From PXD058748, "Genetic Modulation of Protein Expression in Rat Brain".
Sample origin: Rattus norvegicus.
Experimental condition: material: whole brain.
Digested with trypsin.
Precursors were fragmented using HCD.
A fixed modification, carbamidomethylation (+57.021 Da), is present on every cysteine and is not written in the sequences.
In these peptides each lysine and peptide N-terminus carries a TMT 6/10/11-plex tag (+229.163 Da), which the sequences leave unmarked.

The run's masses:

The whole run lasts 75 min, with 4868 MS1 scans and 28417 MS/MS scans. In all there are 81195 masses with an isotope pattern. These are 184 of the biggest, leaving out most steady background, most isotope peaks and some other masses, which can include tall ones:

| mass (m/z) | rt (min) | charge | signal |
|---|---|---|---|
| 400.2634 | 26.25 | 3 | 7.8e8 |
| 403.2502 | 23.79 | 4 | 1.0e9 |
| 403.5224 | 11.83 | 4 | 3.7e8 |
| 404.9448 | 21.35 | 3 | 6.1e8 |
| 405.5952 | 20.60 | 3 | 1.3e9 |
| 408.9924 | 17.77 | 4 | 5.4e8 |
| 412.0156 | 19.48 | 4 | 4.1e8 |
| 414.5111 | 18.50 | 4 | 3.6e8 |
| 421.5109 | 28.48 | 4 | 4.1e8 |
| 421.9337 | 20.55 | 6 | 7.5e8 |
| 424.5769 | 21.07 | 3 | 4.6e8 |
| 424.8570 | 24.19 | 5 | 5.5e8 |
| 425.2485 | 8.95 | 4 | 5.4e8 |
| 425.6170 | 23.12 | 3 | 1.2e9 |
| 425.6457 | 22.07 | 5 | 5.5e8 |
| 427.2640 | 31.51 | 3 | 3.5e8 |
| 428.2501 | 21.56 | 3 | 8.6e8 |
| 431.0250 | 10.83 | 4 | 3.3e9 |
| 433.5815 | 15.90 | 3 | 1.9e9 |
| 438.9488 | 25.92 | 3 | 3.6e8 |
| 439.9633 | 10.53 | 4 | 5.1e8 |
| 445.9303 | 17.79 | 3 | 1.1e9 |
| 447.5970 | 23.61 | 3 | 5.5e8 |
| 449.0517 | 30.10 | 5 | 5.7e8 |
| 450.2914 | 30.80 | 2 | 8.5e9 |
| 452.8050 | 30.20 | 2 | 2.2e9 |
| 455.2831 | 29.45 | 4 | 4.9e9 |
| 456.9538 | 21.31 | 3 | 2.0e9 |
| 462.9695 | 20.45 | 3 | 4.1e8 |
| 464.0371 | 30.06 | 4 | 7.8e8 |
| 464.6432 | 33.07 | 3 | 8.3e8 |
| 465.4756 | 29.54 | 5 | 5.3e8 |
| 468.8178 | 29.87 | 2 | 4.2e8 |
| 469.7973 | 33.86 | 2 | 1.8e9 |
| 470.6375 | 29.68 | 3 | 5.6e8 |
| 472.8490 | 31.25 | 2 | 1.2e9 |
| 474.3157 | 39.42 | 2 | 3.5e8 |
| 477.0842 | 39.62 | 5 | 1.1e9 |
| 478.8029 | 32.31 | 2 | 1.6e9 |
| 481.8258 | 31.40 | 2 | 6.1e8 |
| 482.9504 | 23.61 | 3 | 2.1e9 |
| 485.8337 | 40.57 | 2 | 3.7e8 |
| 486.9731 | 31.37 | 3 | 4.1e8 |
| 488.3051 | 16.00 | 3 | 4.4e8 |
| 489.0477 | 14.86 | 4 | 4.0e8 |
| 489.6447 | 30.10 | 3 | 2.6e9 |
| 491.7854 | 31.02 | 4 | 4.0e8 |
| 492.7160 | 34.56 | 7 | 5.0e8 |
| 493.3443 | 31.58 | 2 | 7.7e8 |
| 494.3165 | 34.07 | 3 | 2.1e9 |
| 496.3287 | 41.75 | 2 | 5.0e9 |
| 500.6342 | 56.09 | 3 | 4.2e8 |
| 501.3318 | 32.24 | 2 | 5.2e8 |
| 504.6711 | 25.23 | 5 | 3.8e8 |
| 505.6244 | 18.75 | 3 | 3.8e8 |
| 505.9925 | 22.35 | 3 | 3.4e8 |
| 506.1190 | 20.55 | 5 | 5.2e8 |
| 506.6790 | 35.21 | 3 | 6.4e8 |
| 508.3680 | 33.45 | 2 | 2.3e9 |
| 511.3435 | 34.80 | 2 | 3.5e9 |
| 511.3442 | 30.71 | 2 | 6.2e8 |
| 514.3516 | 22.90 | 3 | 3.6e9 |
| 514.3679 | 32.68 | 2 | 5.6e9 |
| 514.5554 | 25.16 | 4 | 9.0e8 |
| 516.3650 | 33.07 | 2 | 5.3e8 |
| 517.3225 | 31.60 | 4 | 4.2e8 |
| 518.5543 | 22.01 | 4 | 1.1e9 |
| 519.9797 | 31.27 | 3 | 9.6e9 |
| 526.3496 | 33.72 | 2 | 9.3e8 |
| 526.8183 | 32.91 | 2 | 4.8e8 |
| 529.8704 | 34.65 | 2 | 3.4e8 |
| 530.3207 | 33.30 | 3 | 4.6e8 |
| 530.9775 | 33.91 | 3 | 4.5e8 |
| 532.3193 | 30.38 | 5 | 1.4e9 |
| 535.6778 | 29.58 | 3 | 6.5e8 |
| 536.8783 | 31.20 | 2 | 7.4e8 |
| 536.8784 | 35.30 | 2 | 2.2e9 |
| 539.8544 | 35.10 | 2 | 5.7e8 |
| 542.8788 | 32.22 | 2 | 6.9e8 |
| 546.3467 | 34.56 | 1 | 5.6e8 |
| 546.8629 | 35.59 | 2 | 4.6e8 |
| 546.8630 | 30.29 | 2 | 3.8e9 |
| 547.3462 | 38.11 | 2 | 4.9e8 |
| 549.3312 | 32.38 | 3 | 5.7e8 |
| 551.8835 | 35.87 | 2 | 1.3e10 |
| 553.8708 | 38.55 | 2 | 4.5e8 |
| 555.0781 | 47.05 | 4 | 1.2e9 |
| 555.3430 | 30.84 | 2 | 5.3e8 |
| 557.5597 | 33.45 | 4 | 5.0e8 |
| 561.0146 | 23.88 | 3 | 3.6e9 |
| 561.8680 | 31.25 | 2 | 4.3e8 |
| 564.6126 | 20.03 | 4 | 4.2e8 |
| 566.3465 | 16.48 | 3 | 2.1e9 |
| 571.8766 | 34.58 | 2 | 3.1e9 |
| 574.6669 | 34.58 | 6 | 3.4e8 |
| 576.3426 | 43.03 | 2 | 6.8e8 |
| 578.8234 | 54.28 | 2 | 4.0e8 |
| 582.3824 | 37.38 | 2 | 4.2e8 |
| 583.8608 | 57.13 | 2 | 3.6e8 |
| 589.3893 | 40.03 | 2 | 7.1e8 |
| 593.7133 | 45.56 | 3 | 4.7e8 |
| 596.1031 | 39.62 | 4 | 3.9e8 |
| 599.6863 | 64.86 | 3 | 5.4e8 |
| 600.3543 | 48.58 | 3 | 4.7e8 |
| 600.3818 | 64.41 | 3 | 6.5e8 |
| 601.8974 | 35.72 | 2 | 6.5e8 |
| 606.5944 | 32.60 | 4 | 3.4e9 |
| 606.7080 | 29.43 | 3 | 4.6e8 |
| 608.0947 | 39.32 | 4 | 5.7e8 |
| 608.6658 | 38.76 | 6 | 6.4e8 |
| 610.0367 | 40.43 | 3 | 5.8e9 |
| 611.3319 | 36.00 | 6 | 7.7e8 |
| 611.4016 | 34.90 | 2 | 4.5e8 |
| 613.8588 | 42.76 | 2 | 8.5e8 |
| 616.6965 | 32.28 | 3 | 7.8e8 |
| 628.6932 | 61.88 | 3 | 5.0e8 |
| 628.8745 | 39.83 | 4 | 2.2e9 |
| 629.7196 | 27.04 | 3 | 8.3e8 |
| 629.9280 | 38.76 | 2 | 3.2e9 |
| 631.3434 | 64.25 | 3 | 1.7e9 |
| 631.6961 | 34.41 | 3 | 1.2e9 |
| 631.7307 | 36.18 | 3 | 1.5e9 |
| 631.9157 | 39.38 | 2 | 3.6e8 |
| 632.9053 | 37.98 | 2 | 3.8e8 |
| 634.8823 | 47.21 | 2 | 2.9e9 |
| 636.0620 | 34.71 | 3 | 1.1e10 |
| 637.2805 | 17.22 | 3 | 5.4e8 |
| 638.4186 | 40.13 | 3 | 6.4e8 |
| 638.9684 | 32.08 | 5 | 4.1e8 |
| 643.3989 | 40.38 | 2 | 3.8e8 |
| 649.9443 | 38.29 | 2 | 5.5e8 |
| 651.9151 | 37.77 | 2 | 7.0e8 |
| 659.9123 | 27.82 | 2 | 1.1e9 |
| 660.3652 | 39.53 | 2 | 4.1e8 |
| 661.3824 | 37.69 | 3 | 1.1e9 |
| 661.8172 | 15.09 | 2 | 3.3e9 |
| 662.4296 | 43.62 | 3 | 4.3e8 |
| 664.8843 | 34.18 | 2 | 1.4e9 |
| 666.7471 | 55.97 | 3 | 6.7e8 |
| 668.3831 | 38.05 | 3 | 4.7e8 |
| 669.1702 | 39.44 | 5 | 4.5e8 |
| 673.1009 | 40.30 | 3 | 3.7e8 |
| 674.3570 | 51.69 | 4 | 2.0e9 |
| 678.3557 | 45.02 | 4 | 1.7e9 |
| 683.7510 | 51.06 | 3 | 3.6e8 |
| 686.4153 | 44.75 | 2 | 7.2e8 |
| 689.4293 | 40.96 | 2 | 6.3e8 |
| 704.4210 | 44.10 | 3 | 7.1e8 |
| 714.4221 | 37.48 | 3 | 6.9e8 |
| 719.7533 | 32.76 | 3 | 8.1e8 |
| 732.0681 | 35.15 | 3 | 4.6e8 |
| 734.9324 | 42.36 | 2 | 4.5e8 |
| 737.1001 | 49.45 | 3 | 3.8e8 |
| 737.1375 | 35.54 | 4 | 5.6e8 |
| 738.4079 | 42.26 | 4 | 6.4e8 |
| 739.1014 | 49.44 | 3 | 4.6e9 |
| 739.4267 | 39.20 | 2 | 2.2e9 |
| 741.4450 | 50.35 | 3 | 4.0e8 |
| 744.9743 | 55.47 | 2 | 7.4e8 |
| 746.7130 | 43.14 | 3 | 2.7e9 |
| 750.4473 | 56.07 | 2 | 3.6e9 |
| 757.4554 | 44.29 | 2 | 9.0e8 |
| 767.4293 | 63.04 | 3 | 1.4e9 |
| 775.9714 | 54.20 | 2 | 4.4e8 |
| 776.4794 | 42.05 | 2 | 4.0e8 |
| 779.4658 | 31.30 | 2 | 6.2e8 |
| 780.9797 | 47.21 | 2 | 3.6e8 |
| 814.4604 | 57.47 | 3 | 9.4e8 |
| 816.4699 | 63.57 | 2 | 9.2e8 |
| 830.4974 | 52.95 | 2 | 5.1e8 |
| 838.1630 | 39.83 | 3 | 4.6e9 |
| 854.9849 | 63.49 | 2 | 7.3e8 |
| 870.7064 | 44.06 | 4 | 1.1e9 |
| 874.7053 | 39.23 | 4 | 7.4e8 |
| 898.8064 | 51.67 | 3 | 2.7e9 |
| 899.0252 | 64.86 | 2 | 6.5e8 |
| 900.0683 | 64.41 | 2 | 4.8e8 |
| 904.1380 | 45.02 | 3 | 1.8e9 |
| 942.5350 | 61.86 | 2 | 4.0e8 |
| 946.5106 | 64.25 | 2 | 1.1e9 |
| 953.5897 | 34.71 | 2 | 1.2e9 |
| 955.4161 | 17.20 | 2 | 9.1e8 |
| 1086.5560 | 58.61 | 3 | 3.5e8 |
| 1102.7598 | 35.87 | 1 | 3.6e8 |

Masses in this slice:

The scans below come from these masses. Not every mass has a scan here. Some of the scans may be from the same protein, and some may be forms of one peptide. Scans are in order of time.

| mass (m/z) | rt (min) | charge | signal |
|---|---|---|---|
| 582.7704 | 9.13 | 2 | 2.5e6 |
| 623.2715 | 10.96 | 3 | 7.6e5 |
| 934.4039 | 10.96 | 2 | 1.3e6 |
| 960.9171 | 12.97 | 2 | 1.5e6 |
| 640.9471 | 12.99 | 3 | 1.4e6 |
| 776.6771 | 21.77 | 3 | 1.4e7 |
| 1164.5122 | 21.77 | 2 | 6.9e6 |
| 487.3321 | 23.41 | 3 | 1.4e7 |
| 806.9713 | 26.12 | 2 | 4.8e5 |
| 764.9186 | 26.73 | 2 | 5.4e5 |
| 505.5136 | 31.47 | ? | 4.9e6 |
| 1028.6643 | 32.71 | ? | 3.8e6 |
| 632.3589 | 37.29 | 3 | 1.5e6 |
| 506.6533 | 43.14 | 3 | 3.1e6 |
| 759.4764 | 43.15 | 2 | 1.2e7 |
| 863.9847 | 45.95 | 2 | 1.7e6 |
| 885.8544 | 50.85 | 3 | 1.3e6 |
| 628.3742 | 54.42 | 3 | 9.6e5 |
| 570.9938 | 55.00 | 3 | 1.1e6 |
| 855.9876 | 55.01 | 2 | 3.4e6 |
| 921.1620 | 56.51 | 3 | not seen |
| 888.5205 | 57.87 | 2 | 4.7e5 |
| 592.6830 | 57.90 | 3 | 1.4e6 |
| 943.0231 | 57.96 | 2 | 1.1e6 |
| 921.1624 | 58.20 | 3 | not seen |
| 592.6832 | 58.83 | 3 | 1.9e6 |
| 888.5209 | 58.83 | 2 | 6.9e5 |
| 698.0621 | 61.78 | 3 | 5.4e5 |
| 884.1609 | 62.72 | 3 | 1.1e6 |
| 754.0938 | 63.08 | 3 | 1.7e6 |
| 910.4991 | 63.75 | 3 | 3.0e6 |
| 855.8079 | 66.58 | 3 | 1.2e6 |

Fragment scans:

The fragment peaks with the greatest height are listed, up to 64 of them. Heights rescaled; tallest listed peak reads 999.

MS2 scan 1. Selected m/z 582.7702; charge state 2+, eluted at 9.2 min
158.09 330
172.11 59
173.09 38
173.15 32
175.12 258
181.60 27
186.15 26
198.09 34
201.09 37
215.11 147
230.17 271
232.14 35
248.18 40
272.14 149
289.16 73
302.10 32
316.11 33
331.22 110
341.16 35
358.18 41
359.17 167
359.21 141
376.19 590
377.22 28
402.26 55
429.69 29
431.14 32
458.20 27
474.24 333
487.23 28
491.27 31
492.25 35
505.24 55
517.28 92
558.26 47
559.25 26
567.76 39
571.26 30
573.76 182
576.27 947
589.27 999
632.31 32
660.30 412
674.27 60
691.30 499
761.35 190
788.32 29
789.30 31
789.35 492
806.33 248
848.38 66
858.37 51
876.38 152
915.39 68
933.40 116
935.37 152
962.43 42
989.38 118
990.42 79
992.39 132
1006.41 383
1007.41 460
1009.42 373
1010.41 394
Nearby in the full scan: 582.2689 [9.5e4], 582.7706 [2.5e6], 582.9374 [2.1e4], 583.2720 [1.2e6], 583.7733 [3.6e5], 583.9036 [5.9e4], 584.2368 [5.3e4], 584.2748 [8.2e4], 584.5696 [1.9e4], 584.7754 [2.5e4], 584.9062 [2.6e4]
Peak assignments:
175.12,y1 +R
232.14,y2 +G
289.16,y3 +G
376.19,y4 +S
505.24,y5 +E
576.27,y6 +A
691.30,y7 +D
806.33,y8 +D
359.21,b1 +E
474.24,b2 +D
589.27,b3 +D
660.30,b4 +A
789.35,b5 +E
876.38,b6 +S
933.40,b7 +G
990.42,b8 +G
158.09,y1-NH3
215.11,y2-NH3
272.14,y3-NH3
358.18,y4-H2O
359.17,y4-NH3
487.23,y5-H2O
558.26,y6-H2O
559.25,y6-NH3
674.27,y7-NH3
788.32,y8-H2O
789.30,y8-NH3
571.26,b3-H2O
858.37,b6-H2O
915.39,b7-H2O
331.22,a1
632.31,a4
761.35,a5
848.38,a6
962.43,a8
573.76,prec-H2O++
173.09,int. AE-CO
201.09,int. AE
302.10,int. DDA
316.11,int. DAE
431.14,int. DDAE
230.17,whole tag
Top candidate: EDDAESGGR 99%

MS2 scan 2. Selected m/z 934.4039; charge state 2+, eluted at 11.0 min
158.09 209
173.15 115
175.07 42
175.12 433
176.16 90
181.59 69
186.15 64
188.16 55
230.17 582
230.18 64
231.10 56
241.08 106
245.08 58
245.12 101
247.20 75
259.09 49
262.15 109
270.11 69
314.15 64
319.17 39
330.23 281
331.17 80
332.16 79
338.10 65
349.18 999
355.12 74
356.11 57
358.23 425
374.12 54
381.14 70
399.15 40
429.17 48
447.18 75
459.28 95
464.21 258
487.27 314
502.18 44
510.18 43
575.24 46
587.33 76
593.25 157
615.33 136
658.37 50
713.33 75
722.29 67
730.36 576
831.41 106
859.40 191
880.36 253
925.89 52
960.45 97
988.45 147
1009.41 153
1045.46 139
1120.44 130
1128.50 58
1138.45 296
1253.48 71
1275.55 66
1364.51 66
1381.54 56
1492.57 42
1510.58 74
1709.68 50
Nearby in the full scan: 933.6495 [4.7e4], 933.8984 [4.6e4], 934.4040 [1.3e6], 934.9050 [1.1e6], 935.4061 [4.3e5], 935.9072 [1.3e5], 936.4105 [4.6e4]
Peak assignments:
175.12,y1 +R
262.15,y2 +S
349.18,y3 +S
464.21,y4 +D
593.25,y5 +E
722.29,y6 +E
880.36,y8 +GT
1009.41,y9 +E
1138.45,y10 +E
1253.48,y11 +D
1381.54,y12 +Q
1510.58,y13 +E
358.23,b1 +Q
487.27,b2 +E
615.33,b3 +Q
730.36,b4 +D
859.40,b5 +E
988.45,b6 +E
1045.46,b7 +G
1275.55,b9 +TE
158.09,y1-NH3
245.12,y2-NH3
331.17,y3-H2O
332.16,y3-NH3
447.18,y4-NH3
575.24,y5-H2O
1120.44,y10-H2O
1364.51,y12-NH3
1492.57,y13-H2O
713.33,b4-NH3
1128.50,b8-H2O
330.23,a1
459.28,a2
587.33,a3
831.41,a5
960.45,a6
925.89,prec-NH3++
175.07,int. SS
231.10,int. TE
241.08,int. EE-H2O
245.08,int. DE
259.09,int. EE
356.11,int. DEE-H2O
374.12,int. DEE
502.18,int. EQDE
230.17,whole tag
Top candidate: QEQDEEGTEEDSSR 99%

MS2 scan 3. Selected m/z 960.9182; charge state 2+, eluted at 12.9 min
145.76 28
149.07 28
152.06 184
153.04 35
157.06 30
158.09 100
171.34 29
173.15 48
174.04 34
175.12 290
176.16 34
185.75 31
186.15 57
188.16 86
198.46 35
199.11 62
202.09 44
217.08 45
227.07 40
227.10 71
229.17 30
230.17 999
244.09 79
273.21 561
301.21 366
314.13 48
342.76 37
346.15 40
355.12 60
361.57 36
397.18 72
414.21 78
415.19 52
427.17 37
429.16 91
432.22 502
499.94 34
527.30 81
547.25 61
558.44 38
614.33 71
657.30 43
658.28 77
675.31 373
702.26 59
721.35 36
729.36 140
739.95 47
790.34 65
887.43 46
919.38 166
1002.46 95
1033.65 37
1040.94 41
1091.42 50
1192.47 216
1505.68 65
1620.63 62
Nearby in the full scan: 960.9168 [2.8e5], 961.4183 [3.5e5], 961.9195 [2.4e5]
Peak assignments:
175.12,y1 +R
432.22,y3 +QE
547.25,y4 +D
675.31,y5 +Q
790.34,y6 +D
919.38,y7 +E
1091.42,y9 +GD
1192.47,y10 +T
1620.63,y14
301.21,b1 +A
527.30,b3 +PE
614.33,b4 +S
729.36,b5 +D
887.43,b7 +TG
1002.46,b8 +D
158.09,y1-NH3
414.21,y3-H2O
415.19,y3-NH3
657.30,y5-H2O
658.28,y5-NH3
273.21,a1
199.11,int. PE-CO
217.08,int. ES
227.10,int. PE
244.09,int. DQ
314.13,int. PES
429.16,int. PESD
230.17,whole tag
Top candidate: APESDTGDEDQDQER 99%

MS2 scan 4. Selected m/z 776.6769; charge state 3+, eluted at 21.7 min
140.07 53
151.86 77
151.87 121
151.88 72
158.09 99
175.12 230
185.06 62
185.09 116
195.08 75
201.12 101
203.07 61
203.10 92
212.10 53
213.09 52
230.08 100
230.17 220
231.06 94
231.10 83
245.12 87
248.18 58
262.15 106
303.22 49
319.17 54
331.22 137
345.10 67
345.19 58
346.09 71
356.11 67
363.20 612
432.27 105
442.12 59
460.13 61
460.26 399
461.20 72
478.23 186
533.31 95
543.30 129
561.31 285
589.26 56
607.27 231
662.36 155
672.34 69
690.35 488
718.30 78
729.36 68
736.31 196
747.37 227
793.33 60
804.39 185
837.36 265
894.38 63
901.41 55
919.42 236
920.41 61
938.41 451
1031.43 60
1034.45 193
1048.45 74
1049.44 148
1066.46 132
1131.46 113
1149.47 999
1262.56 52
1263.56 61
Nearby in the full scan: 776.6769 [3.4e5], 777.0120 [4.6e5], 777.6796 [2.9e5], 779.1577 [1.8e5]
Peak assignments:
175.12,y1 +R
262.15,y2 +S
363.20,y3 +T
478.23,y4 +D
607.27,y5 +E
736.31,y6 +E
837.36,y7 +T
938.41,y8 +T
1066.46,y9 +Q
331.22,b1 +T
460.26,b2 +E
561.31,b3 +T
690.35,b4 +E
747.37,b5 +G
804.39,b6 +G
919.42,b7 +D
1034.45,b8 +D
1149.47,b9 +D
1262.56,b10 +L
158.09,y1-NH3
245.12,y2-NH3
345.19,y3-H2O
461.20,y4-NH3
589.26,y5-H2O
718.30,y6-H2O
1048.45,y9-H2O
1049.44,y9-NH3
543.30,b3-H2O
672.34,b4-H2O
729.36,b5-H2O
901.41,b7-H2O
1131.46,b9-H2O
303.22,a1
432.27,a2
533.31,a3
662.36,a4
185.09,int. TT-H2O
203.07,int. DD-CO
203.10,int. TT
213.09,int. ET-H2O
230.08,int. GGD
231.06,int. DD
231.10,int. ET
345.10,int. GGDD
346.09,int. DDD
230.17,whole tag
1263.56,b10 isotope
Top candidate: TETEGGDDDLQTTEEDTSR 99%

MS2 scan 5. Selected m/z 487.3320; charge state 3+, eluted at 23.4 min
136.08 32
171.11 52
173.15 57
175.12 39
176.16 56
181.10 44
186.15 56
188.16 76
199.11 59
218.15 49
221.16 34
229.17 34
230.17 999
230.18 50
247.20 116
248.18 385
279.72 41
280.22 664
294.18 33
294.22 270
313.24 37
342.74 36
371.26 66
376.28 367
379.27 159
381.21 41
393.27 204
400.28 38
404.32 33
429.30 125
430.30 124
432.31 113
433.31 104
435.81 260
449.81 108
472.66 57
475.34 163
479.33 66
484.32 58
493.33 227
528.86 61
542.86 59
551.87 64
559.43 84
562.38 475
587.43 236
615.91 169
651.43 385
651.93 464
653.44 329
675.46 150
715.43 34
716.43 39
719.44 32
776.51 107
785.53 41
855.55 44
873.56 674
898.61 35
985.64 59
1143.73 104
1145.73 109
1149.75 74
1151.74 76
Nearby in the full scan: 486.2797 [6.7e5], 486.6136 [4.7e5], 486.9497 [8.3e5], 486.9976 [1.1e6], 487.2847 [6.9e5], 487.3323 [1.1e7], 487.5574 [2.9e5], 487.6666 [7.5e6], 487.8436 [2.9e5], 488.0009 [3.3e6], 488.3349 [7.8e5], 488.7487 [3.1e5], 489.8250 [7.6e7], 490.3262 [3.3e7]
Peak assignments:
376.28,y1 +K
475.34,y2 +V
562.38,y3 +S
675.46,y4 +I
776.51,y5 +T
873.56,y6 +P
587.43,b1 +K
294.22,b1++
342.74,b2++ +P
785.53,b3 +T
393.27,b3++
898.61,b4 +I
449.81,b4++
985.64,b5 +S
493.33,b5++
542.86,b6++ +V
855.55,y6-H2O
484.32,b5-H2O++
559.43,a1
230.17,whole tag
Top candidate: KPTISVK 99%

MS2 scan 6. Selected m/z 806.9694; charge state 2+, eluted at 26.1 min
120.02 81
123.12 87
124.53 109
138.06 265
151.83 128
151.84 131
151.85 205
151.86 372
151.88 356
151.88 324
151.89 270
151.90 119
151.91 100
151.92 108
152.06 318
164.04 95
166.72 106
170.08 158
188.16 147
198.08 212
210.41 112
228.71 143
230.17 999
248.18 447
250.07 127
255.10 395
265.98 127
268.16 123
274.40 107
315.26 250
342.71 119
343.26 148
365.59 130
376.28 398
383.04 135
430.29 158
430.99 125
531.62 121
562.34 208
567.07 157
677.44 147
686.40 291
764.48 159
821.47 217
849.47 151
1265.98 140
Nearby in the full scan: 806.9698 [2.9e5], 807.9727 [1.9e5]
Peak assignments:
376.28,y1 +K
677.44,y4 +TTV
764.48,y5 +S
343.26,b1 +L
430.29,b2 +S
686.40,b4 +QQ
849.47,b5 +Y
315.26,a1
821.47,a5
230.17,whole tag
Top candidate: LSQQYSTTVK 99%

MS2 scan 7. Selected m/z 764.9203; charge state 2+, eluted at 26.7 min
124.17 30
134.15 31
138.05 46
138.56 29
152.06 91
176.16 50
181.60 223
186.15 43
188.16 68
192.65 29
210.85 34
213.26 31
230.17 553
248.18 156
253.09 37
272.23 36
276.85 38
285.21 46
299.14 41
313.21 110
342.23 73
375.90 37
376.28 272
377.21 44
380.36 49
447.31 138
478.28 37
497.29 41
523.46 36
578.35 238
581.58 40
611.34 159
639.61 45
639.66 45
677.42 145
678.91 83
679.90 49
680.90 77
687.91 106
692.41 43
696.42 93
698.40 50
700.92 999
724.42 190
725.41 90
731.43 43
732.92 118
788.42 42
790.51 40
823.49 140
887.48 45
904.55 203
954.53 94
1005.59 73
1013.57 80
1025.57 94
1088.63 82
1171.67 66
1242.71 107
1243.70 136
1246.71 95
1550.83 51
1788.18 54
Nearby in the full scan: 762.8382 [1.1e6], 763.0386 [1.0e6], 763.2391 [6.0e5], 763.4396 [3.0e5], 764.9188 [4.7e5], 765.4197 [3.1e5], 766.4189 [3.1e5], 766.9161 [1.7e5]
Peak assignments:
376.28,y1 +K
447.31,y2 +A
578.35,y3 +M
677.42,y4 +V
790.51,y5 +L
904.55,y6 +N
1005.59,y7 +T
377.21,b1 +M(ox)
1088.63,y8-CH4SO
788.42,b5-CH4SO
887.48,b6-CH4SO
732.92,prec-CH4SO++
230.17,whole tag
Top candidate: M(ox)M(ox)TNLVMAK 99%

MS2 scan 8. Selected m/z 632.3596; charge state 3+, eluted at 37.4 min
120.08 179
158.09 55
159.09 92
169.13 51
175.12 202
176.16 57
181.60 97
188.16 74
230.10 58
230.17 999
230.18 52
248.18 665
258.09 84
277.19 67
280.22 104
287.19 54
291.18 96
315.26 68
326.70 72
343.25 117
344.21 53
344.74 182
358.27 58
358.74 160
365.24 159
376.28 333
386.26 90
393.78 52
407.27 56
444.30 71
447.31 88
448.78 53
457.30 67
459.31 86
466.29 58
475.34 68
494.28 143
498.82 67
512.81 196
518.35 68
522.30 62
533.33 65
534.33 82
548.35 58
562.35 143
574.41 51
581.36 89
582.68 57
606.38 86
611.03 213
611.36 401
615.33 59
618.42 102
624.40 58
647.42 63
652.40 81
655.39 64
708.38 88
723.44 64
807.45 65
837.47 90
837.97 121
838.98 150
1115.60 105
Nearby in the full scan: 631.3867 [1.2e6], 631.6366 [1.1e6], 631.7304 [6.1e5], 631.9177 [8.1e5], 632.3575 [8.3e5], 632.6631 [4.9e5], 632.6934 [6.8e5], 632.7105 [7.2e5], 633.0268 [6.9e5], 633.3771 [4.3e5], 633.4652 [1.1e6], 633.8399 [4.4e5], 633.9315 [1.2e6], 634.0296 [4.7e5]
Peak assignments:
175.12,y1 +R
522.30,y4 +FLS
708.38,y5 +W
807.45,y6 +V
358.74,b2++ +KE
407.27,b3++ +P
158.09,y1-NH3
1115.60,y9-CH4SO
611.03,prec-CH4SO+++
120.08,imm(F)
159.09,imm(W)
230.17,whole tag
611.36,prec-CH4SO+++ isotope
Top candidate: KEPM(ox)QVWFLSR 90%

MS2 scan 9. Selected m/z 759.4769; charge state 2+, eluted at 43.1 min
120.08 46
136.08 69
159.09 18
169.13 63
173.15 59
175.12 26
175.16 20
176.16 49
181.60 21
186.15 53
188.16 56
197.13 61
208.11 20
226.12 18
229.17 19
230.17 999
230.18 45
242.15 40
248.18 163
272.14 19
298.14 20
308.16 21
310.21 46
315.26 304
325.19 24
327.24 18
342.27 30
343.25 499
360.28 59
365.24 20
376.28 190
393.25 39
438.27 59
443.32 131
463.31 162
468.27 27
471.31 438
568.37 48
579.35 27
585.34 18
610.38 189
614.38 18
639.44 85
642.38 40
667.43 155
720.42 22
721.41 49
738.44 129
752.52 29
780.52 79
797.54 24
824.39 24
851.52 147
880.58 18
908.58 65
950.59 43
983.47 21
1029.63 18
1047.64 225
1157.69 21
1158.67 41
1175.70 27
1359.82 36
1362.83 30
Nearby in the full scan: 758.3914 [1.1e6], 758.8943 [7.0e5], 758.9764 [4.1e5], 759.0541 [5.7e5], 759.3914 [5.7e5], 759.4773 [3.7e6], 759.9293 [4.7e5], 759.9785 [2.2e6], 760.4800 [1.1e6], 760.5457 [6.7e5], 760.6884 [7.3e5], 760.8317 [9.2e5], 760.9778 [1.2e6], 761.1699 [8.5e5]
Peak assignments:
376.28,y1 +K
463.31,y2 +S
610.38,y3 +F
738.44,y4 +Q
851.52,y5 +L
950.59,y6 +V
1047.64,y7 +P
1175.70,y8 +Q
343.25,b1 +L
471.31,b2 +Q
568.37,b3 +P
667.43,b4 +V
780.52,b5 +L
908.58,b6 +Q
720.42,y4-H2O
721.41,y4-NH3
1029.63,y7-H2O
1157.69,y8-H2O
1158.67,y8-NH3
579.35,y8-H2O++
315.26,a1
443.32,a2
639.44,a4
752.52,a5
880.58,a6
169.13,int. PV-CO
197.13,int. PV
226.12,int. QP
242.15,int. LQ
310.21,int. PVL
325.19,int. QPV
438.27,int. QPVL
585.34,int. PVLQF
120.08,imm(F)
230.17,whole tag
Top candidate: LQPVLQFSK 99%

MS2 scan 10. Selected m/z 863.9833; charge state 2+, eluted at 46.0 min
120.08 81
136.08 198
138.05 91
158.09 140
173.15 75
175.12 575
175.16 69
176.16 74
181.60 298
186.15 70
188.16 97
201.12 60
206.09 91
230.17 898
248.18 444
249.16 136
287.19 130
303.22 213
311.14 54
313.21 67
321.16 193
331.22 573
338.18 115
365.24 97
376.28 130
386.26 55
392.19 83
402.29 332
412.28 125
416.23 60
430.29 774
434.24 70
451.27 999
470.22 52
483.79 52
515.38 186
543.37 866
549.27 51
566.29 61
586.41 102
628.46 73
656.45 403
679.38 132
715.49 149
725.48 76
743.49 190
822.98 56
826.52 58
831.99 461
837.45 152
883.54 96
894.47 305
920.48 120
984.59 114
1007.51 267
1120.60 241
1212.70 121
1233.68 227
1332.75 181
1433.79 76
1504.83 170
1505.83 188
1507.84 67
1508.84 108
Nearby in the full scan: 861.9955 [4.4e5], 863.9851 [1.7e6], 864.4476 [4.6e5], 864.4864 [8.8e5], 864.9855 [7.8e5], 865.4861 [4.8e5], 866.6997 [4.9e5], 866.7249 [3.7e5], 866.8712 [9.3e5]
Peak assignments:
175.12,y1 +R
338.18,y2 +Y
451.27,y3 +L
566.29,y4 +D
679.38,y5 +I
837.45,y7 +GT
331.22,b1 +T
430.29,b2 +V
543.37,b3 +L
656.45,b4 +L
743.49,b5 +S
158.09,y1-NH3
321.16,y2-NH3
434.24,y3-NH3
549.27,y4-NH3
920.48,y8-CH4SO
1007.51,y9-CH4SO
1120.60,y10-CH4SO
1233.68,y11-CH4SO
1332.75,y12-CH4SO
412.28,b2-H2O
725.48,b5-H2O
826.52,b6-CH4SO
883.54,b7-CH4SO
984.59,b8-CH4SO
1212.70,b10-CH4SO
303.22,a1
402.29,a2
515.38,a3
628.46,a4
715.49,a5
831.99,prec-CH4SO++
201.12,int. LS
136.08,imm(Y)
230.17,whole tag
Top candidate: TVLLSM(ox)GTIDLYR 99%

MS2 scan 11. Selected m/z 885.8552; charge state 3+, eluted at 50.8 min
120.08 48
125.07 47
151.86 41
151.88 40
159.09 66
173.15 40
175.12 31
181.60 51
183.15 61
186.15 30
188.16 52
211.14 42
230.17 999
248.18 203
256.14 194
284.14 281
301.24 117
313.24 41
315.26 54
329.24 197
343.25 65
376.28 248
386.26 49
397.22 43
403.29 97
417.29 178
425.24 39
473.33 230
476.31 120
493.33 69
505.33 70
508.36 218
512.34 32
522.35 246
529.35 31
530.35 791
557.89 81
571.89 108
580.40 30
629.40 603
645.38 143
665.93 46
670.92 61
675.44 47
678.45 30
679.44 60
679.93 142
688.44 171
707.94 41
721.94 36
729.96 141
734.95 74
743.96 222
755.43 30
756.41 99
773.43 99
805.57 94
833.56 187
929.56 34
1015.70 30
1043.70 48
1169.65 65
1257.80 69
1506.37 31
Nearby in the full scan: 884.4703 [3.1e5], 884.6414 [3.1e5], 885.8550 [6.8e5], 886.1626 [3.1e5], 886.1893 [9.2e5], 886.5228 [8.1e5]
Peak assignments:
376.28,y1 +K
473.33,y2 +P
530.35,y3 +G
645.38,y4 +D
773.43,y5 +Q
1169.65,y8 +PWL
329.24,b1 +V
476.31,b2 +F
833.56,b3 +K
417.29,b3++
1043.70,b5 +PL
522.35,b5++
571.89,b6++ +V
1257.80,b7 +D
629.40,b7++
679.93,b8++ +T
743.96,b9++ +Q
512.34,y3-H2O
755.43,y5-H2O
756.41,y5-NH3
670.92,b8-H2O++
734.95,b9-H2O++
301.24,a1
805.57,a3
1015.70,a5
183.15,int. PL-CO
211.14,int. PL
256.14,int. PW-CO
284.14,int. PW
397.22,int. PWL
425.24,int. PLVD
505.33,int. FK
120.08,imm(F)
159.09,imm(W)
230.17,whole tag
Top candidate: VFKPLVDTQPWLQDGPK 99%

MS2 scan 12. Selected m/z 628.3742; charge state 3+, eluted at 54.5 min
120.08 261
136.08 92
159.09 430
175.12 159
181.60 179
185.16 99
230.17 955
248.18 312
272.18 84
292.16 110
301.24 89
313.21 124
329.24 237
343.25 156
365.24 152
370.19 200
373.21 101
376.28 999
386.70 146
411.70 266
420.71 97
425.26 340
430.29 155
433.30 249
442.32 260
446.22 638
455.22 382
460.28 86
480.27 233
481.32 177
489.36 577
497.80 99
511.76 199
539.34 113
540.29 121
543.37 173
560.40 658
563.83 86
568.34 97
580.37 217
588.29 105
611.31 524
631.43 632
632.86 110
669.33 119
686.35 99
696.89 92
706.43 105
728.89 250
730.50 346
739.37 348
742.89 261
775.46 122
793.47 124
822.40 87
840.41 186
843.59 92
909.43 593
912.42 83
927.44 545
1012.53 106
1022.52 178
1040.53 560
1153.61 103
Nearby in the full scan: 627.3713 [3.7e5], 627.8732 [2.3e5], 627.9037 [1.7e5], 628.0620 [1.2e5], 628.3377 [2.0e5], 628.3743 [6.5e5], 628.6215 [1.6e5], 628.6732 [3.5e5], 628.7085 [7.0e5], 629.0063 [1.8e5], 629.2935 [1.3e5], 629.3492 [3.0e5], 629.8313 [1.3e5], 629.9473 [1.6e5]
Peak assignments:
376.28,y1 +K
489.36,y2 +L
560.40,y3 +A
631.43,y4 +A
730.50,y5 +V
843.59,y6 +I
480.27,b2 +YS
611.31,b3 +M
739.37,b4 +Q
840.41,b5 +T
927.44,b6 +S
1040.53,b7 +L
1153.61,b8 +I
543.37,y3-NH3
822.40,b5-H2O
909.43,b6-H2O
1022.52,b7-H2O
365.24,a1
1012.53,a7
136.08,imm(Y)
230.17,whole tag
Top candidate: YSMQTSLIVAALK 99%

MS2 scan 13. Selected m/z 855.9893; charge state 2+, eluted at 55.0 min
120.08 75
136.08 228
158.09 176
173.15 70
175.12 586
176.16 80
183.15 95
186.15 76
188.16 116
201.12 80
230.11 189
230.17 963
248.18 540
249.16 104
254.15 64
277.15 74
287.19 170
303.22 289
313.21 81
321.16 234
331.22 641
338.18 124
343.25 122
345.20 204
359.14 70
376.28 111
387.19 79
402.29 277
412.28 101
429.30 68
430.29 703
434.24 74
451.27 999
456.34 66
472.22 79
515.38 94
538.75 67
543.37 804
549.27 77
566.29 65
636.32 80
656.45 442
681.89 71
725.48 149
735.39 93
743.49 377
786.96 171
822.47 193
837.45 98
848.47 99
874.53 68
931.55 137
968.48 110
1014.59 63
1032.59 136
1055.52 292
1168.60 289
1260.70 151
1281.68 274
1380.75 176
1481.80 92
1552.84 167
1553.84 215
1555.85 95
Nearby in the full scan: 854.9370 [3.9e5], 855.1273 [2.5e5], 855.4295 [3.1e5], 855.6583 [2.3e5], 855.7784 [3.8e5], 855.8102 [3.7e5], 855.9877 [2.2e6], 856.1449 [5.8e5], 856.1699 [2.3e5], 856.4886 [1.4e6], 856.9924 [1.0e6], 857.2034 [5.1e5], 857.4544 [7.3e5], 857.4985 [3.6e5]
Against scan 10, the neutral mass is about 15.99 Da lighter. Recurring here: scan 10's b3, b4, b5, y1, y2, y3, y4 and y7.
Peak assignments:
175.12,y1 +R
338.18,y2 +Y
451.27,y3 +L
566.29,y4 +D
837.45,y7 +GTI
968.48,y8 +M
1055.52,y9 +S
1168.60,y10 +L
1281.68,y11 +L
1380.75,y12 +V
331.22,b1 +T
430.29,b2 +V
543.37,b3 +L
656.45,b4 +L
743.49,b5 +S
874.53,b6 +M
931.55,b7 +G
1032.59,b8 +T
1260.70,b10 +ID
158.09,y1-NH3
321.16,y2-NH3
434.24,y3-NH3
549.27,y4-NH3
412.28,b2-H2O
725.48,b5-H2O
1014.59,b8-H2O
303.22,a1
402.29,a2
515.38,a3
201.12,int. LS
249.16,int. LY-CO
277.15,int. LY
387.19,int. GTID
136.08,imm(Y)
230.17,whole tag
Top candidate: TVLLSMGTIDLYR 99%

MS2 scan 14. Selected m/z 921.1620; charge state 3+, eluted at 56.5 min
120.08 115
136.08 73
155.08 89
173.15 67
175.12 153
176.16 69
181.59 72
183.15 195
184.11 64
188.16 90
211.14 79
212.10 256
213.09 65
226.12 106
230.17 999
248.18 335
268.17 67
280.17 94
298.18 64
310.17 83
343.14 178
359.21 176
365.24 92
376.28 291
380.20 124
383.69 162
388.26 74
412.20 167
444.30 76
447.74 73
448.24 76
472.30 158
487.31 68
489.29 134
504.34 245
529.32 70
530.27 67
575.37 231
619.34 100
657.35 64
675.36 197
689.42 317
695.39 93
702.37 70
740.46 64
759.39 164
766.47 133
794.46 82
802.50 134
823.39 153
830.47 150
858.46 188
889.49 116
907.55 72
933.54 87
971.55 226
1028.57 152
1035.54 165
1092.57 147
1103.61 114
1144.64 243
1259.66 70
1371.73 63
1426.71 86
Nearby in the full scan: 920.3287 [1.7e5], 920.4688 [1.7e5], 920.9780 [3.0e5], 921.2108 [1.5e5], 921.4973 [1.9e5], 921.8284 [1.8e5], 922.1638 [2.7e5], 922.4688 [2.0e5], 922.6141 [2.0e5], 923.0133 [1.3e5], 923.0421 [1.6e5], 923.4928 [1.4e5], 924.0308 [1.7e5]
Peak assignments:
376.28,y1 +K
504.34,y2 +Q
575.37,y3 +A
689.42,y4 +N
802.50,y5 +L
933.54,y6 +M
1144.64,y8 +PN
1259.66,y9 +D
359.21,b1 +E
472.30,b2 +L
619.34,b3 +M(ox)
823.39,b5 +M(ox)G
1035.54,b7 +VL
1092.57,b8 +G
487.31,y2-NH3
702.37,b4-CH4SO
759.39,b5-CH4SO
858.46,b6-CH4SO
971.55,b7-CH4SO
1028.57,b8-CH4SO
1371.73,b11-H2O
444.30,a2
268.17,int. LGP
280.17,int. PLS-H2O
298.18,int. PLS
343.14,int. PNM
230.17,whole tag
Top candidate: ELM(ox)M(ox)GVLGPLSIDPNMLNAQK 99%

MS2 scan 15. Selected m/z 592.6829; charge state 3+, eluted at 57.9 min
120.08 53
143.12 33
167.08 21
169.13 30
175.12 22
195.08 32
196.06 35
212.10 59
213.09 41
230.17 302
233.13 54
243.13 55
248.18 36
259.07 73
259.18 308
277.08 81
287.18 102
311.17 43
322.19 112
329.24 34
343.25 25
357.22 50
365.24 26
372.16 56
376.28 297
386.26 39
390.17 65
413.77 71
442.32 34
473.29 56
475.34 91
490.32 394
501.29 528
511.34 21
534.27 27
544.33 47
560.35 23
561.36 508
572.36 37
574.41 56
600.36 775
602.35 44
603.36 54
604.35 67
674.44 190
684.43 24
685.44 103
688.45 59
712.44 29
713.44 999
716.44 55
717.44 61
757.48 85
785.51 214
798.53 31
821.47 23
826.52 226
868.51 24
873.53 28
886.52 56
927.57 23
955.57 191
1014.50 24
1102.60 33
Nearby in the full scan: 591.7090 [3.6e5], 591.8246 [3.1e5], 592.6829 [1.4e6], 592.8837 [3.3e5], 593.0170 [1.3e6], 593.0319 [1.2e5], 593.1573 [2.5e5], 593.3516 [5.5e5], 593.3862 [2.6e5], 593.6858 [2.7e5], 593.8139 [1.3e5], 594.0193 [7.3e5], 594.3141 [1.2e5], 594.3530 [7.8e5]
Peak assignments:
376.28,y1 +K
490.32,y2 +N
561.36,y3 +A
674.44,y4 +L
821.47,y5 +M(ox)
386.26,b2 +GV
501.29,b3 +D
600.36,b4 +V
713.44,b5 +I
826.52,b6 +I
955.57,b7 +E
1102.60,b8 +M(ox)
544.33,y3-NH3
757.48,y5-CH4SO
886.52,y6-CH4SO
473.29,a3
572.36,a4
685.44,a5
798.53,a6
927.57,a7
243.13,int. IE
259.07,int. EM(ox)-H2O
277.08,int. EM(ox)
372.16,int. IEM(ox)-H2O
390.17,int. IEM(ox)
230.17,whole tag
Top candidate: GVDVIIEM(ox)LANK 99%

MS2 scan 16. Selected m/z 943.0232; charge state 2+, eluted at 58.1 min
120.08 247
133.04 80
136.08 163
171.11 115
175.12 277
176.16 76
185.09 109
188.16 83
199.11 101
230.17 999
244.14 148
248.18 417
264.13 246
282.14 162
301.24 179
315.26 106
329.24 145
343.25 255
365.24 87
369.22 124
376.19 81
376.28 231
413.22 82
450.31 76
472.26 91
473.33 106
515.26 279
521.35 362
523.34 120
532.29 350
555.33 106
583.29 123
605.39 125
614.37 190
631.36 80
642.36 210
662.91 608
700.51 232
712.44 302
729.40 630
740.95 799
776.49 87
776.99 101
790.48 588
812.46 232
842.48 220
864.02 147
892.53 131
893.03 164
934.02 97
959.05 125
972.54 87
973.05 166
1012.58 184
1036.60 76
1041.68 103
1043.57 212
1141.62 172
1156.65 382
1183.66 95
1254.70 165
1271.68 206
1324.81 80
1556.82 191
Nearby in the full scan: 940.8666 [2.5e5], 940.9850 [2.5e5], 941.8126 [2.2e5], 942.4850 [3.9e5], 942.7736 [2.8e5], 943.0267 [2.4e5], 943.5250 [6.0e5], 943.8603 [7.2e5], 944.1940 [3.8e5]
Peak assignments:
175.12,y1 +R
532.29,y4 +PPY
631.36,y5 +V
1043.57,y9
1156.65,y10 +L
1271.68,y11 +D
1556.82,y14 +GLD
329.24,b1 +V
614.37,b4 +GLD
729.40,b5 +D
842.48,b6 +L
1183.66,b9 +PLM
1254.70,b10 +A
515.26,y4-NH3
301.24,a1
934.02,prec-H2O++
413.22,int. PLMA
136.08,imm(Y)
230.17,whole tag
Top candidate: VGLDDLPLMAVPPYR 99%

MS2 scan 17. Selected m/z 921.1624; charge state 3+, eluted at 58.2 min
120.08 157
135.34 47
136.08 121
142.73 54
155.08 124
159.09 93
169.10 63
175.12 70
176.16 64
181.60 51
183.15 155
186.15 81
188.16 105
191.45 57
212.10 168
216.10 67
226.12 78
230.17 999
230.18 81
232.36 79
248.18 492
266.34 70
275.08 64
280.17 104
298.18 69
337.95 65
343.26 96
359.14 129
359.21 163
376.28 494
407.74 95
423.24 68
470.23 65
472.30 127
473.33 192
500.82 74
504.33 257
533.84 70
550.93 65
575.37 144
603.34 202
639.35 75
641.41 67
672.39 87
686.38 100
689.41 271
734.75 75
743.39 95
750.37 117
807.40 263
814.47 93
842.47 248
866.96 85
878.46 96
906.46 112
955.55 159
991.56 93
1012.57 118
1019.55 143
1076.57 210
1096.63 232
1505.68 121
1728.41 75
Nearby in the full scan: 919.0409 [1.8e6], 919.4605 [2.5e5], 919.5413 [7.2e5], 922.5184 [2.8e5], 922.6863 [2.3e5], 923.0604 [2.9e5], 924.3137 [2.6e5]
Same precursor as scan 14, but 2 min later. A modification may sit on another residue here, which would move the fragments between the two sites. The peaks in common include that scan's b1, b2, y1, y2, y3 and y4.
Peak assignments:
376.28,y1 +K
504.33,y2 +Q
575.37,y3 +A
689.41,y4 +N
359.21,b1 +E
472.30,b2 +L
603.34,b3 +M
750.37,b4 +M(ox)
807.40,b5 +G
906.46,b6 +V
1019.55,b7 +L
1076.57,b8 +G
672.39,y4-NH3
1096.63,y8-CH4SO
686.38,b4-CH4SO
743.39,b5-CH4SO
842.47,b6-CH4SO
955.55,b7-CH4SO
1012.57,b8-CH4SO
878.46,a6
991.56,a7
280.17,int. PLS-H2O
298.18,int. PLS
359.14,int. PNM(ox)
230.17,whole tag
Top candidate: ELMM(ox)GVLGPLSIDPNM(ox)LNAQK 98%

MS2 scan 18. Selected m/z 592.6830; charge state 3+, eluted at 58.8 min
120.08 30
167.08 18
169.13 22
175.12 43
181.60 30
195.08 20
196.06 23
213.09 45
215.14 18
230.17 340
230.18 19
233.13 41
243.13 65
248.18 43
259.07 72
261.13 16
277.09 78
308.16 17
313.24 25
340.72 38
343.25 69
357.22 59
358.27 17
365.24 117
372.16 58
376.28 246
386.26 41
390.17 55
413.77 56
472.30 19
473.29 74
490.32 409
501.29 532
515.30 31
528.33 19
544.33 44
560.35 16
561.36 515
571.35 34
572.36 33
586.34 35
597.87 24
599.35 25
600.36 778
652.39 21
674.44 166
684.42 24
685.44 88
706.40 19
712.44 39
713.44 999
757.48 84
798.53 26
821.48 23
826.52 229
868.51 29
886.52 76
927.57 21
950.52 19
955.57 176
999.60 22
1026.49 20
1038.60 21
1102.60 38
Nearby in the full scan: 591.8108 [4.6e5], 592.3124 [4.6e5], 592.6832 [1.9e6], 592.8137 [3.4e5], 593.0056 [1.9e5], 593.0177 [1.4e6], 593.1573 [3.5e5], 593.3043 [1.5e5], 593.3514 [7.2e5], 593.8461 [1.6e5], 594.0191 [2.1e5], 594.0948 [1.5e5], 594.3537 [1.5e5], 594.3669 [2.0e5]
The same precursor as scan 15. Shared peaks include that scan's b6, b7, b8, y1, y2, y3, y4 and y5.
Peak assignments:
376.28,y1 +K
490.32,y2 +N
561.36,y3 +A
674.44,y4 +L
821.48,y5 +M(ox)
950.52,y6 +E
386.26,b2 +GV
501.29,b3 +D
600.36,b4 +V
713.44,b5 +I
826.52,b6 +I
955.57,b7 +E
1102.60,b8 +M(ox)
544.33,y3-NH3
757.48,y5-CH4SO
886.52,y6-CH4SO
999.60,y7-CH4SO
1038.60,b8-CH4SO
358.27,a2
473.29,a3
572.36,a4
685.44,a5
798.53,a6
927.57,a7
571.35,prec-CH4SO+++
215.14,int. IE-CO
233.13,int. M(ox)L-CO
243.13,int. IE
259.07,int. EM(ox)-H2O
261.13,int. M(ox)L
277.09,int. EM(ox)
372.16,int. IEM(ox)-H2O
390.17,int. IEM(ox)
230.17,whole tag
Top candidate: GVDVIIEM(ox)LANK 99%

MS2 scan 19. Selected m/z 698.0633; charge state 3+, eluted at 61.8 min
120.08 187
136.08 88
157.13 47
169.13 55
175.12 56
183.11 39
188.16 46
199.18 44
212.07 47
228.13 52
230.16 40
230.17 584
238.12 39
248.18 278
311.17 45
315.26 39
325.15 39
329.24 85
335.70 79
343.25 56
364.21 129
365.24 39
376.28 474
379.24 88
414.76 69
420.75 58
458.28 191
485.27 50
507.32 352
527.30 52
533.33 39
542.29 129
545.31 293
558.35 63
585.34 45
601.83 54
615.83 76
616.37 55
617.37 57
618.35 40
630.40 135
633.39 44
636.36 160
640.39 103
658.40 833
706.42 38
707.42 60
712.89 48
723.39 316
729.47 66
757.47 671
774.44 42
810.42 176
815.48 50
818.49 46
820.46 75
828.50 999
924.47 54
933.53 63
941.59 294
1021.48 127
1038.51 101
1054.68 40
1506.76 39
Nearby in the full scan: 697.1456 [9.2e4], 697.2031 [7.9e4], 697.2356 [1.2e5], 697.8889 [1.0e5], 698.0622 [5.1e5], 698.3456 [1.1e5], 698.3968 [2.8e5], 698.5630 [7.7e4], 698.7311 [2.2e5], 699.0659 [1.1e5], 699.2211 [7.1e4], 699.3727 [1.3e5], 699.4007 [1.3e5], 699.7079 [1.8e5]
Peak assignments:
376.28,y1 +K
507.32,y2 +M
636.36,y3 +E
723.39,y4 +S
810.42,y5 +S
924.47,y6 +N
1038.51,y7 +N
774.44,y12++
329.24,b1 +V
458.28,b2 +E
545.31,b3 +S
658.40,b4 +L
757.47,b5 +V
828.50,b6 +A
941.59,b7 +L
1054.68,b8 +L
618.35,y3-H2O
1021.48,y7-NH3
527.30,b3-H2O
640.39,b4-H2O
630.40,a4
729.47,a5
228.13,int. LN
230.17,whole tag
Top candidate: VESLVALLNNSSEMK 99%

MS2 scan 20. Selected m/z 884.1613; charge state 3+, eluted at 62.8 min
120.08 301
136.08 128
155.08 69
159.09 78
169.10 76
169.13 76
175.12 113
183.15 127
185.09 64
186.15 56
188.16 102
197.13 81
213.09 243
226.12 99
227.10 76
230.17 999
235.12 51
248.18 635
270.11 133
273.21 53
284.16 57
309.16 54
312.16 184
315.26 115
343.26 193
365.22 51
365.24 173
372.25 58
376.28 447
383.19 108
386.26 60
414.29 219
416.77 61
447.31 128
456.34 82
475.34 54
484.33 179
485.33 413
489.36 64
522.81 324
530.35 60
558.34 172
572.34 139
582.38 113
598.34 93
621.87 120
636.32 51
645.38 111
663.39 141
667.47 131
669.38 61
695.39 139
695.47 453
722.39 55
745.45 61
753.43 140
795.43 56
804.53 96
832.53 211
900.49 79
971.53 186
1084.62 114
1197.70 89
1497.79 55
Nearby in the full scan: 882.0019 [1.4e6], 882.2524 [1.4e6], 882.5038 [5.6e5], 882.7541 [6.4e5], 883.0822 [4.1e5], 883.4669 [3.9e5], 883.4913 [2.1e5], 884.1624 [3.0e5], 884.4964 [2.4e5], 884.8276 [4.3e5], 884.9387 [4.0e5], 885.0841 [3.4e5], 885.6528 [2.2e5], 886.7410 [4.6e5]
Peak assignments:
175.12,y1 +R
343.26,b1 +L
414.29,b2 +A
485.33,b3 +A
582.38,b4 +P
695.47,b5 +I
832.53,b6 +H
416.77,b6++
522.81,b8++ +PD
572.34,b9++ +V
621.87,b10++ +V
695.39,b11++ +M(ox)
484.33,y4-CH4SO
753.43,y7-CH4SO
900.49,y8-CH4SO
971.53,y9-CH4SO
1084.62,y10-CH4SO
1197.70,y11-CH4SO
795.43,y14-NH3++
315.26,a1
667.47,a5
804.53,a6
270.11,int. PGD
312.16,int. PDV
383.19,int. PGDI
120.08,imm(F)
230.17,whole tag
Top candidate: LAAPIHPDVVM(ox)LIAFPGDILM(ox)R 99%

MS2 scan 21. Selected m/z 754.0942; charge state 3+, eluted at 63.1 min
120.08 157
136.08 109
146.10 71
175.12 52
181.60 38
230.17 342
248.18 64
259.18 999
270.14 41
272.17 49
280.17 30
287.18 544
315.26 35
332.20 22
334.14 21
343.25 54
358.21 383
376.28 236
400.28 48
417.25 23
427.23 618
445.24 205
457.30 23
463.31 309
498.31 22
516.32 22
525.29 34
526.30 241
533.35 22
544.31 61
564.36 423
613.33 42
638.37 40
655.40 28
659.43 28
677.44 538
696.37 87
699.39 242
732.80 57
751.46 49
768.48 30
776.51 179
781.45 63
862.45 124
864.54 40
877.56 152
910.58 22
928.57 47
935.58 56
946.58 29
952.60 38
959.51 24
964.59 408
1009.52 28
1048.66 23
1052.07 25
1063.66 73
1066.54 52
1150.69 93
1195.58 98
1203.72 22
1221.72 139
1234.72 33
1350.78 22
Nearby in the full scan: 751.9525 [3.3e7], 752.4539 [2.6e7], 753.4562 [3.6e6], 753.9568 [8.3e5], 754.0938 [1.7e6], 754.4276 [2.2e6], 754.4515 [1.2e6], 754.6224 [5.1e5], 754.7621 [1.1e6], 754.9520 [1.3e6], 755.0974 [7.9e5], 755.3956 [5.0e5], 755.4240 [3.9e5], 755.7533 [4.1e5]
Peak assignments:
175.12,y1 +R
272.17,y2 +P
655.40,y5 +LNR
768.48,y6 +L
952.60,y8 +AL
533.35,y9++ +I
781.45,y13++
959.51,y17++
343.25,b1 +L
400.28,b2 +G
699.39,b5 +PSD
862.45,b6 +Y
1009.52,b7 +F
1066.54,b8 +G
1195.58,b9 +E
525.29,y4-NH3
638.37,y5-NH3
751.46,y6-NH3
864.54,y7-NH3
935.58,y8-NH3
1048.66,y9-NH3
1234.72,y11-NH3
315.26,a1
120.08,imm(F)
136.08,imm(Y)
230.17,whole tag
Top candidate: LGPSDYFGEIALLLNRPR 99%

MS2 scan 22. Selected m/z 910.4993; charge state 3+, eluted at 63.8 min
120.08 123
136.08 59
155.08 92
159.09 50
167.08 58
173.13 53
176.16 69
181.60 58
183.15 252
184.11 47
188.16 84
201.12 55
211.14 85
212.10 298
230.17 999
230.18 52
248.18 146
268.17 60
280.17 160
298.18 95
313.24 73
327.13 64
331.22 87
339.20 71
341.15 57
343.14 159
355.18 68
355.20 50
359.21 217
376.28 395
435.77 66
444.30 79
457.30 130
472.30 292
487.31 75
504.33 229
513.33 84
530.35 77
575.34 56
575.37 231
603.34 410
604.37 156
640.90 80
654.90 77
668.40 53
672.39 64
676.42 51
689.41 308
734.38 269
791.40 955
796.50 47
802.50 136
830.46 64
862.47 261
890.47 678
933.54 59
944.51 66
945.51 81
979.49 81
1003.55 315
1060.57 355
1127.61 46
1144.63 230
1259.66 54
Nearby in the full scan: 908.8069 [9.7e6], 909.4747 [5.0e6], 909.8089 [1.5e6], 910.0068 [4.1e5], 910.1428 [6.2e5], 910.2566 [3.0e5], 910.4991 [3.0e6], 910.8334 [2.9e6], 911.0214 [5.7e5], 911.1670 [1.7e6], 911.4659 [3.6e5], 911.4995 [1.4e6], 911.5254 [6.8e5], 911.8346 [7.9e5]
Compared with scan 14, this peptide measures about 31.99 Da lighter. Shared peaks include scan 14's y1, y2, y3, y4, y5, y6, y8 and y9. Shifted by that mass: scan 14's b5 to 791.40, b7 to 1003.55, b8 to 1060.57.
Peak assignments:
376.28,y1 +K
504.33,y2 +Q
575.37,y3 +A
689.41,y4 +N
802.50,y5 +L
933.54,y6 +M
1144.63,y8 +PN
1259.66,y9 +D
359.21,b1 +E
472.30,b2 +L
603.34,b3 +M
734.38,b4 +M
791.40,b5 +G
890.47,b6 +V
1003.55,b7 +L
1060.57,b8 +G
487.31,y2-NH3
672.39,y4-NH3
1127.61,y8-NH3
331.22,a1
444.30,a2
575.34,a3
862.47,a6
155.08,int. GP
173.13,int. LS-CO
183.15,int. PL-CO
184.11,int. PN-CO
201.12,int. LS
211.14,int. PL
212.10,int. PN
268.17,int. LGP
280.17,int. PLS-H2O
298.18,int. PLS
327.13,int. DPN
343.14,int. PNM
355.20,int. GPLS
230.17,whole tag
Top candidate: ELMMGVLGPLSIDPNMLNAQK 99%

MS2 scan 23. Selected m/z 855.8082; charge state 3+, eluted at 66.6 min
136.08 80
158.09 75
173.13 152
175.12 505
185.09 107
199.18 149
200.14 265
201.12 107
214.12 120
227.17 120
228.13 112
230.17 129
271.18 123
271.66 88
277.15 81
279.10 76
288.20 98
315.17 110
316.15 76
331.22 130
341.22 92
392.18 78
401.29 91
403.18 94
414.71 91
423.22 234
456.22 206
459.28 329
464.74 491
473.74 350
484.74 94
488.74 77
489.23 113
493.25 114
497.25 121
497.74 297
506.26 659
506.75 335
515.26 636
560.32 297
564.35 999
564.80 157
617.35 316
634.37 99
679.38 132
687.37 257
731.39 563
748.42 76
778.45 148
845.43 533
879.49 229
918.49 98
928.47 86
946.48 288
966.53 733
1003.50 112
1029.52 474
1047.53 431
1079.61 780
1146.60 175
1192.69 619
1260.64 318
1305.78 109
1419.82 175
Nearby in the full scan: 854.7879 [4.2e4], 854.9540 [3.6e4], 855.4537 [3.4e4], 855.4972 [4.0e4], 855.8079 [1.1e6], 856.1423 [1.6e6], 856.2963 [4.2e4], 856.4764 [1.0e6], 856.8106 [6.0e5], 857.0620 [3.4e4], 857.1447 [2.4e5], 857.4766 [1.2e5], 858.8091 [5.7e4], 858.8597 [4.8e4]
Peak assignments:
175.12,y1 +R
288.20,y2 +L
401.29,y3 +L
564.35,y4 +Y
679.38,y5 +D
778.45,y6 +V
879.49,y7 +T
966.53,y8 +S
1079.61,y9 +I
1192.69,y10 +I
1305.78,y11 +I
1419.82,y12 +N
331.22,b1 +T
459.28,b2 +Q
560.32,b3 +T
617.35,b4 +G
731.39,b5 +N
845.43,b6 +N
946.48,b7 +T
1047.53,b8 +T
1146.60,b9 +V
1260.64,b10 +N
158.09,y1-NH3
271.18,y2-NH3
928.47,b7-H2O
1029.52,b8-H2O
918.49,a7
173.13,int. TV-CO
199.18,int. II-CO
200.14,int. NI-CO
201.12,int. TV
214.12,int. VN
227.17,int. II
228.13,int. NI
277.15,int. YL
279.10,int. DY
315.17,int. TVN
316.15,int. TVD
341.22,int. NII
392.18,int. DYL
403.18,int. STVD
136.08,imm(Y)
230.17,whole tag
Top candidate: TQTGNNTTVNIIISTVDYLLR 99%

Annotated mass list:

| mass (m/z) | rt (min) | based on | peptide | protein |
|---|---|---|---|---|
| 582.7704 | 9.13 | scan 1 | EDDAESGGR | Epb41l1 |
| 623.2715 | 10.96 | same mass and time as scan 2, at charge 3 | QEQDEEGTEEDSSR | Pard3 |
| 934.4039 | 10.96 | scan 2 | QEQDEEGTEEDSSR | Pard3 |
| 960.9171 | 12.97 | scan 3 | APESDTGDEDQDQER | Epb41l1 |
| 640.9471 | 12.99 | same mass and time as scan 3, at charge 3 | APESDTGDEDQDQER | Epb41l1 |
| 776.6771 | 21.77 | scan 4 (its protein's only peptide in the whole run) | TETEGGDDDLQTTEEDTSR | Spred1 (rests on one peptide) |
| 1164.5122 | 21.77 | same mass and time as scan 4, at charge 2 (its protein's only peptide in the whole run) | TETEGGDDDLQTTEEDTSR | Spred1 (rests on one peptide) |
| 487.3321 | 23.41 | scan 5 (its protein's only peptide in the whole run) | KPTISVK | Abca2 (rests on one peptide) |
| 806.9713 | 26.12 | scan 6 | LSQQYSTTVK | Macf1 |
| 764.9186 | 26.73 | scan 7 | M(ox)M(ox)TNLVMAK | Spast |
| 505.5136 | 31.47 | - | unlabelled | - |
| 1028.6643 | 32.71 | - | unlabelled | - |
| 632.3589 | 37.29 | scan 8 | KEPM(ox)QVWFLSR | Gucy1b1 |
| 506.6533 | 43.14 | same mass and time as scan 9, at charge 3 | LQPVLQFSK | Spast |
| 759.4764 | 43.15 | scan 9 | LQPVLQFSK | Spast |
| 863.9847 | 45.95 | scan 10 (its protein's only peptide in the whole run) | TVLLSM(ox)GTIDLYR | Stxbp5l (rests on one peptide) |
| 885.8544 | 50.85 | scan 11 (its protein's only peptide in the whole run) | VFKPLVDTQPWLQDGPK | Limd1 (rests on one peptide) |
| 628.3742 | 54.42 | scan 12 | YSMQTSLIVAALK | Ryr2 |
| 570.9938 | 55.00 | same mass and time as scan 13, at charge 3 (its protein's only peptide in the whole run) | TVLLSMGTIDLYR | Stxbp5l (rests on one peptide) |
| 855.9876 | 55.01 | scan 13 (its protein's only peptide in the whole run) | TVLLSMGTIDLYR | Stxbp5l (rests on one peptide) |
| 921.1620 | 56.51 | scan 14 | ELM(ox)M(ox)GVLGPLSIDPNMLNAQK | Macf1 |
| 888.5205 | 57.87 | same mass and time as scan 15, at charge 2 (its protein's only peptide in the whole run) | GVDVIIEM(ox)LANK | Cryz (rests on one peptide) |
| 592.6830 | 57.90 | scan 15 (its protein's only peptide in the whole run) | GVDVIIEM(ox)LANK | Cryz (rests on one peptide) |
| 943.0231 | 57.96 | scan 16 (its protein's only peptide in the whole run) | VGLDDLPLMAVPPYR | Ttc7b (rests on one peptide) |
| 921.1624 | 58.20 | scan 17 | ELMM(ox)GVLGPLSIDPNM(ox)LNAQK | Macf1 |
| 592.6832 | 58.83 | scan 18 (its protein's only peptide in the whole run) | GVDVIIEM(ox)LANK | Cryz (rests on one peptide) |
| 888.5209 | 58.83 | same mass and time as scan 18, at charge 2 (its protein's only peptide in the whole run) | GVDVIIEM(ox)LANK | Cryz (rests on one peptide) |
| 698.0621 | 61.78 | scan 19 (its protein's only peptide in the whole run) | VESLVALLNNSSEMK | Med24 (rests on one peptide) |
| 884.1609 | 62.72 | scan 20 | LAAPIHPDVVM(ox)LIAFPGDILM(ox)R | Slc1a2 |
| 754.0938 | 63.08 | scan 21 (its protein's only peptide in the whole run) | LGPSDYFGEIALLLNRPR | Prkar1b (rests on one peptide) |
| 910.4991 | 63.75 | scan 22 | ELMMGVLGPLSIDPNMLNAQK | Macf1 |
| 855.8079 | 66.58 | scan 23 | TQTGNNTTVNIIISTVDYLLR | Ryr2 |

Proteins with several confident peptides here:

- Scans 1 and 3: 2 peptides of Band 4.1-like protein 1 (Epb41l1, Q9WTP0). These scans cover residues 456-464 and 575-589 of its 879 residues.
- Scans 6, 14, 17 and 22: 2 peptides of Microtubule-actin cross-linking factor 1 (Macf1, D3ZHV2). These scans cover residues 1339-1348 and 2530-2550 of its 5430 residues.
- Scans 7 and 9: 2 peptides of Spastin (Spast, A0A0G2K590). These scans cover residues 178-186 and 195-203 of its 613 residues.
- Scans 12 and 23: 2 peptides of Ryanodine receptor 2 (Ryr2, B0LPN4). These scans cover residues 3451-3463 and 3848-3868 of its 4955 residues.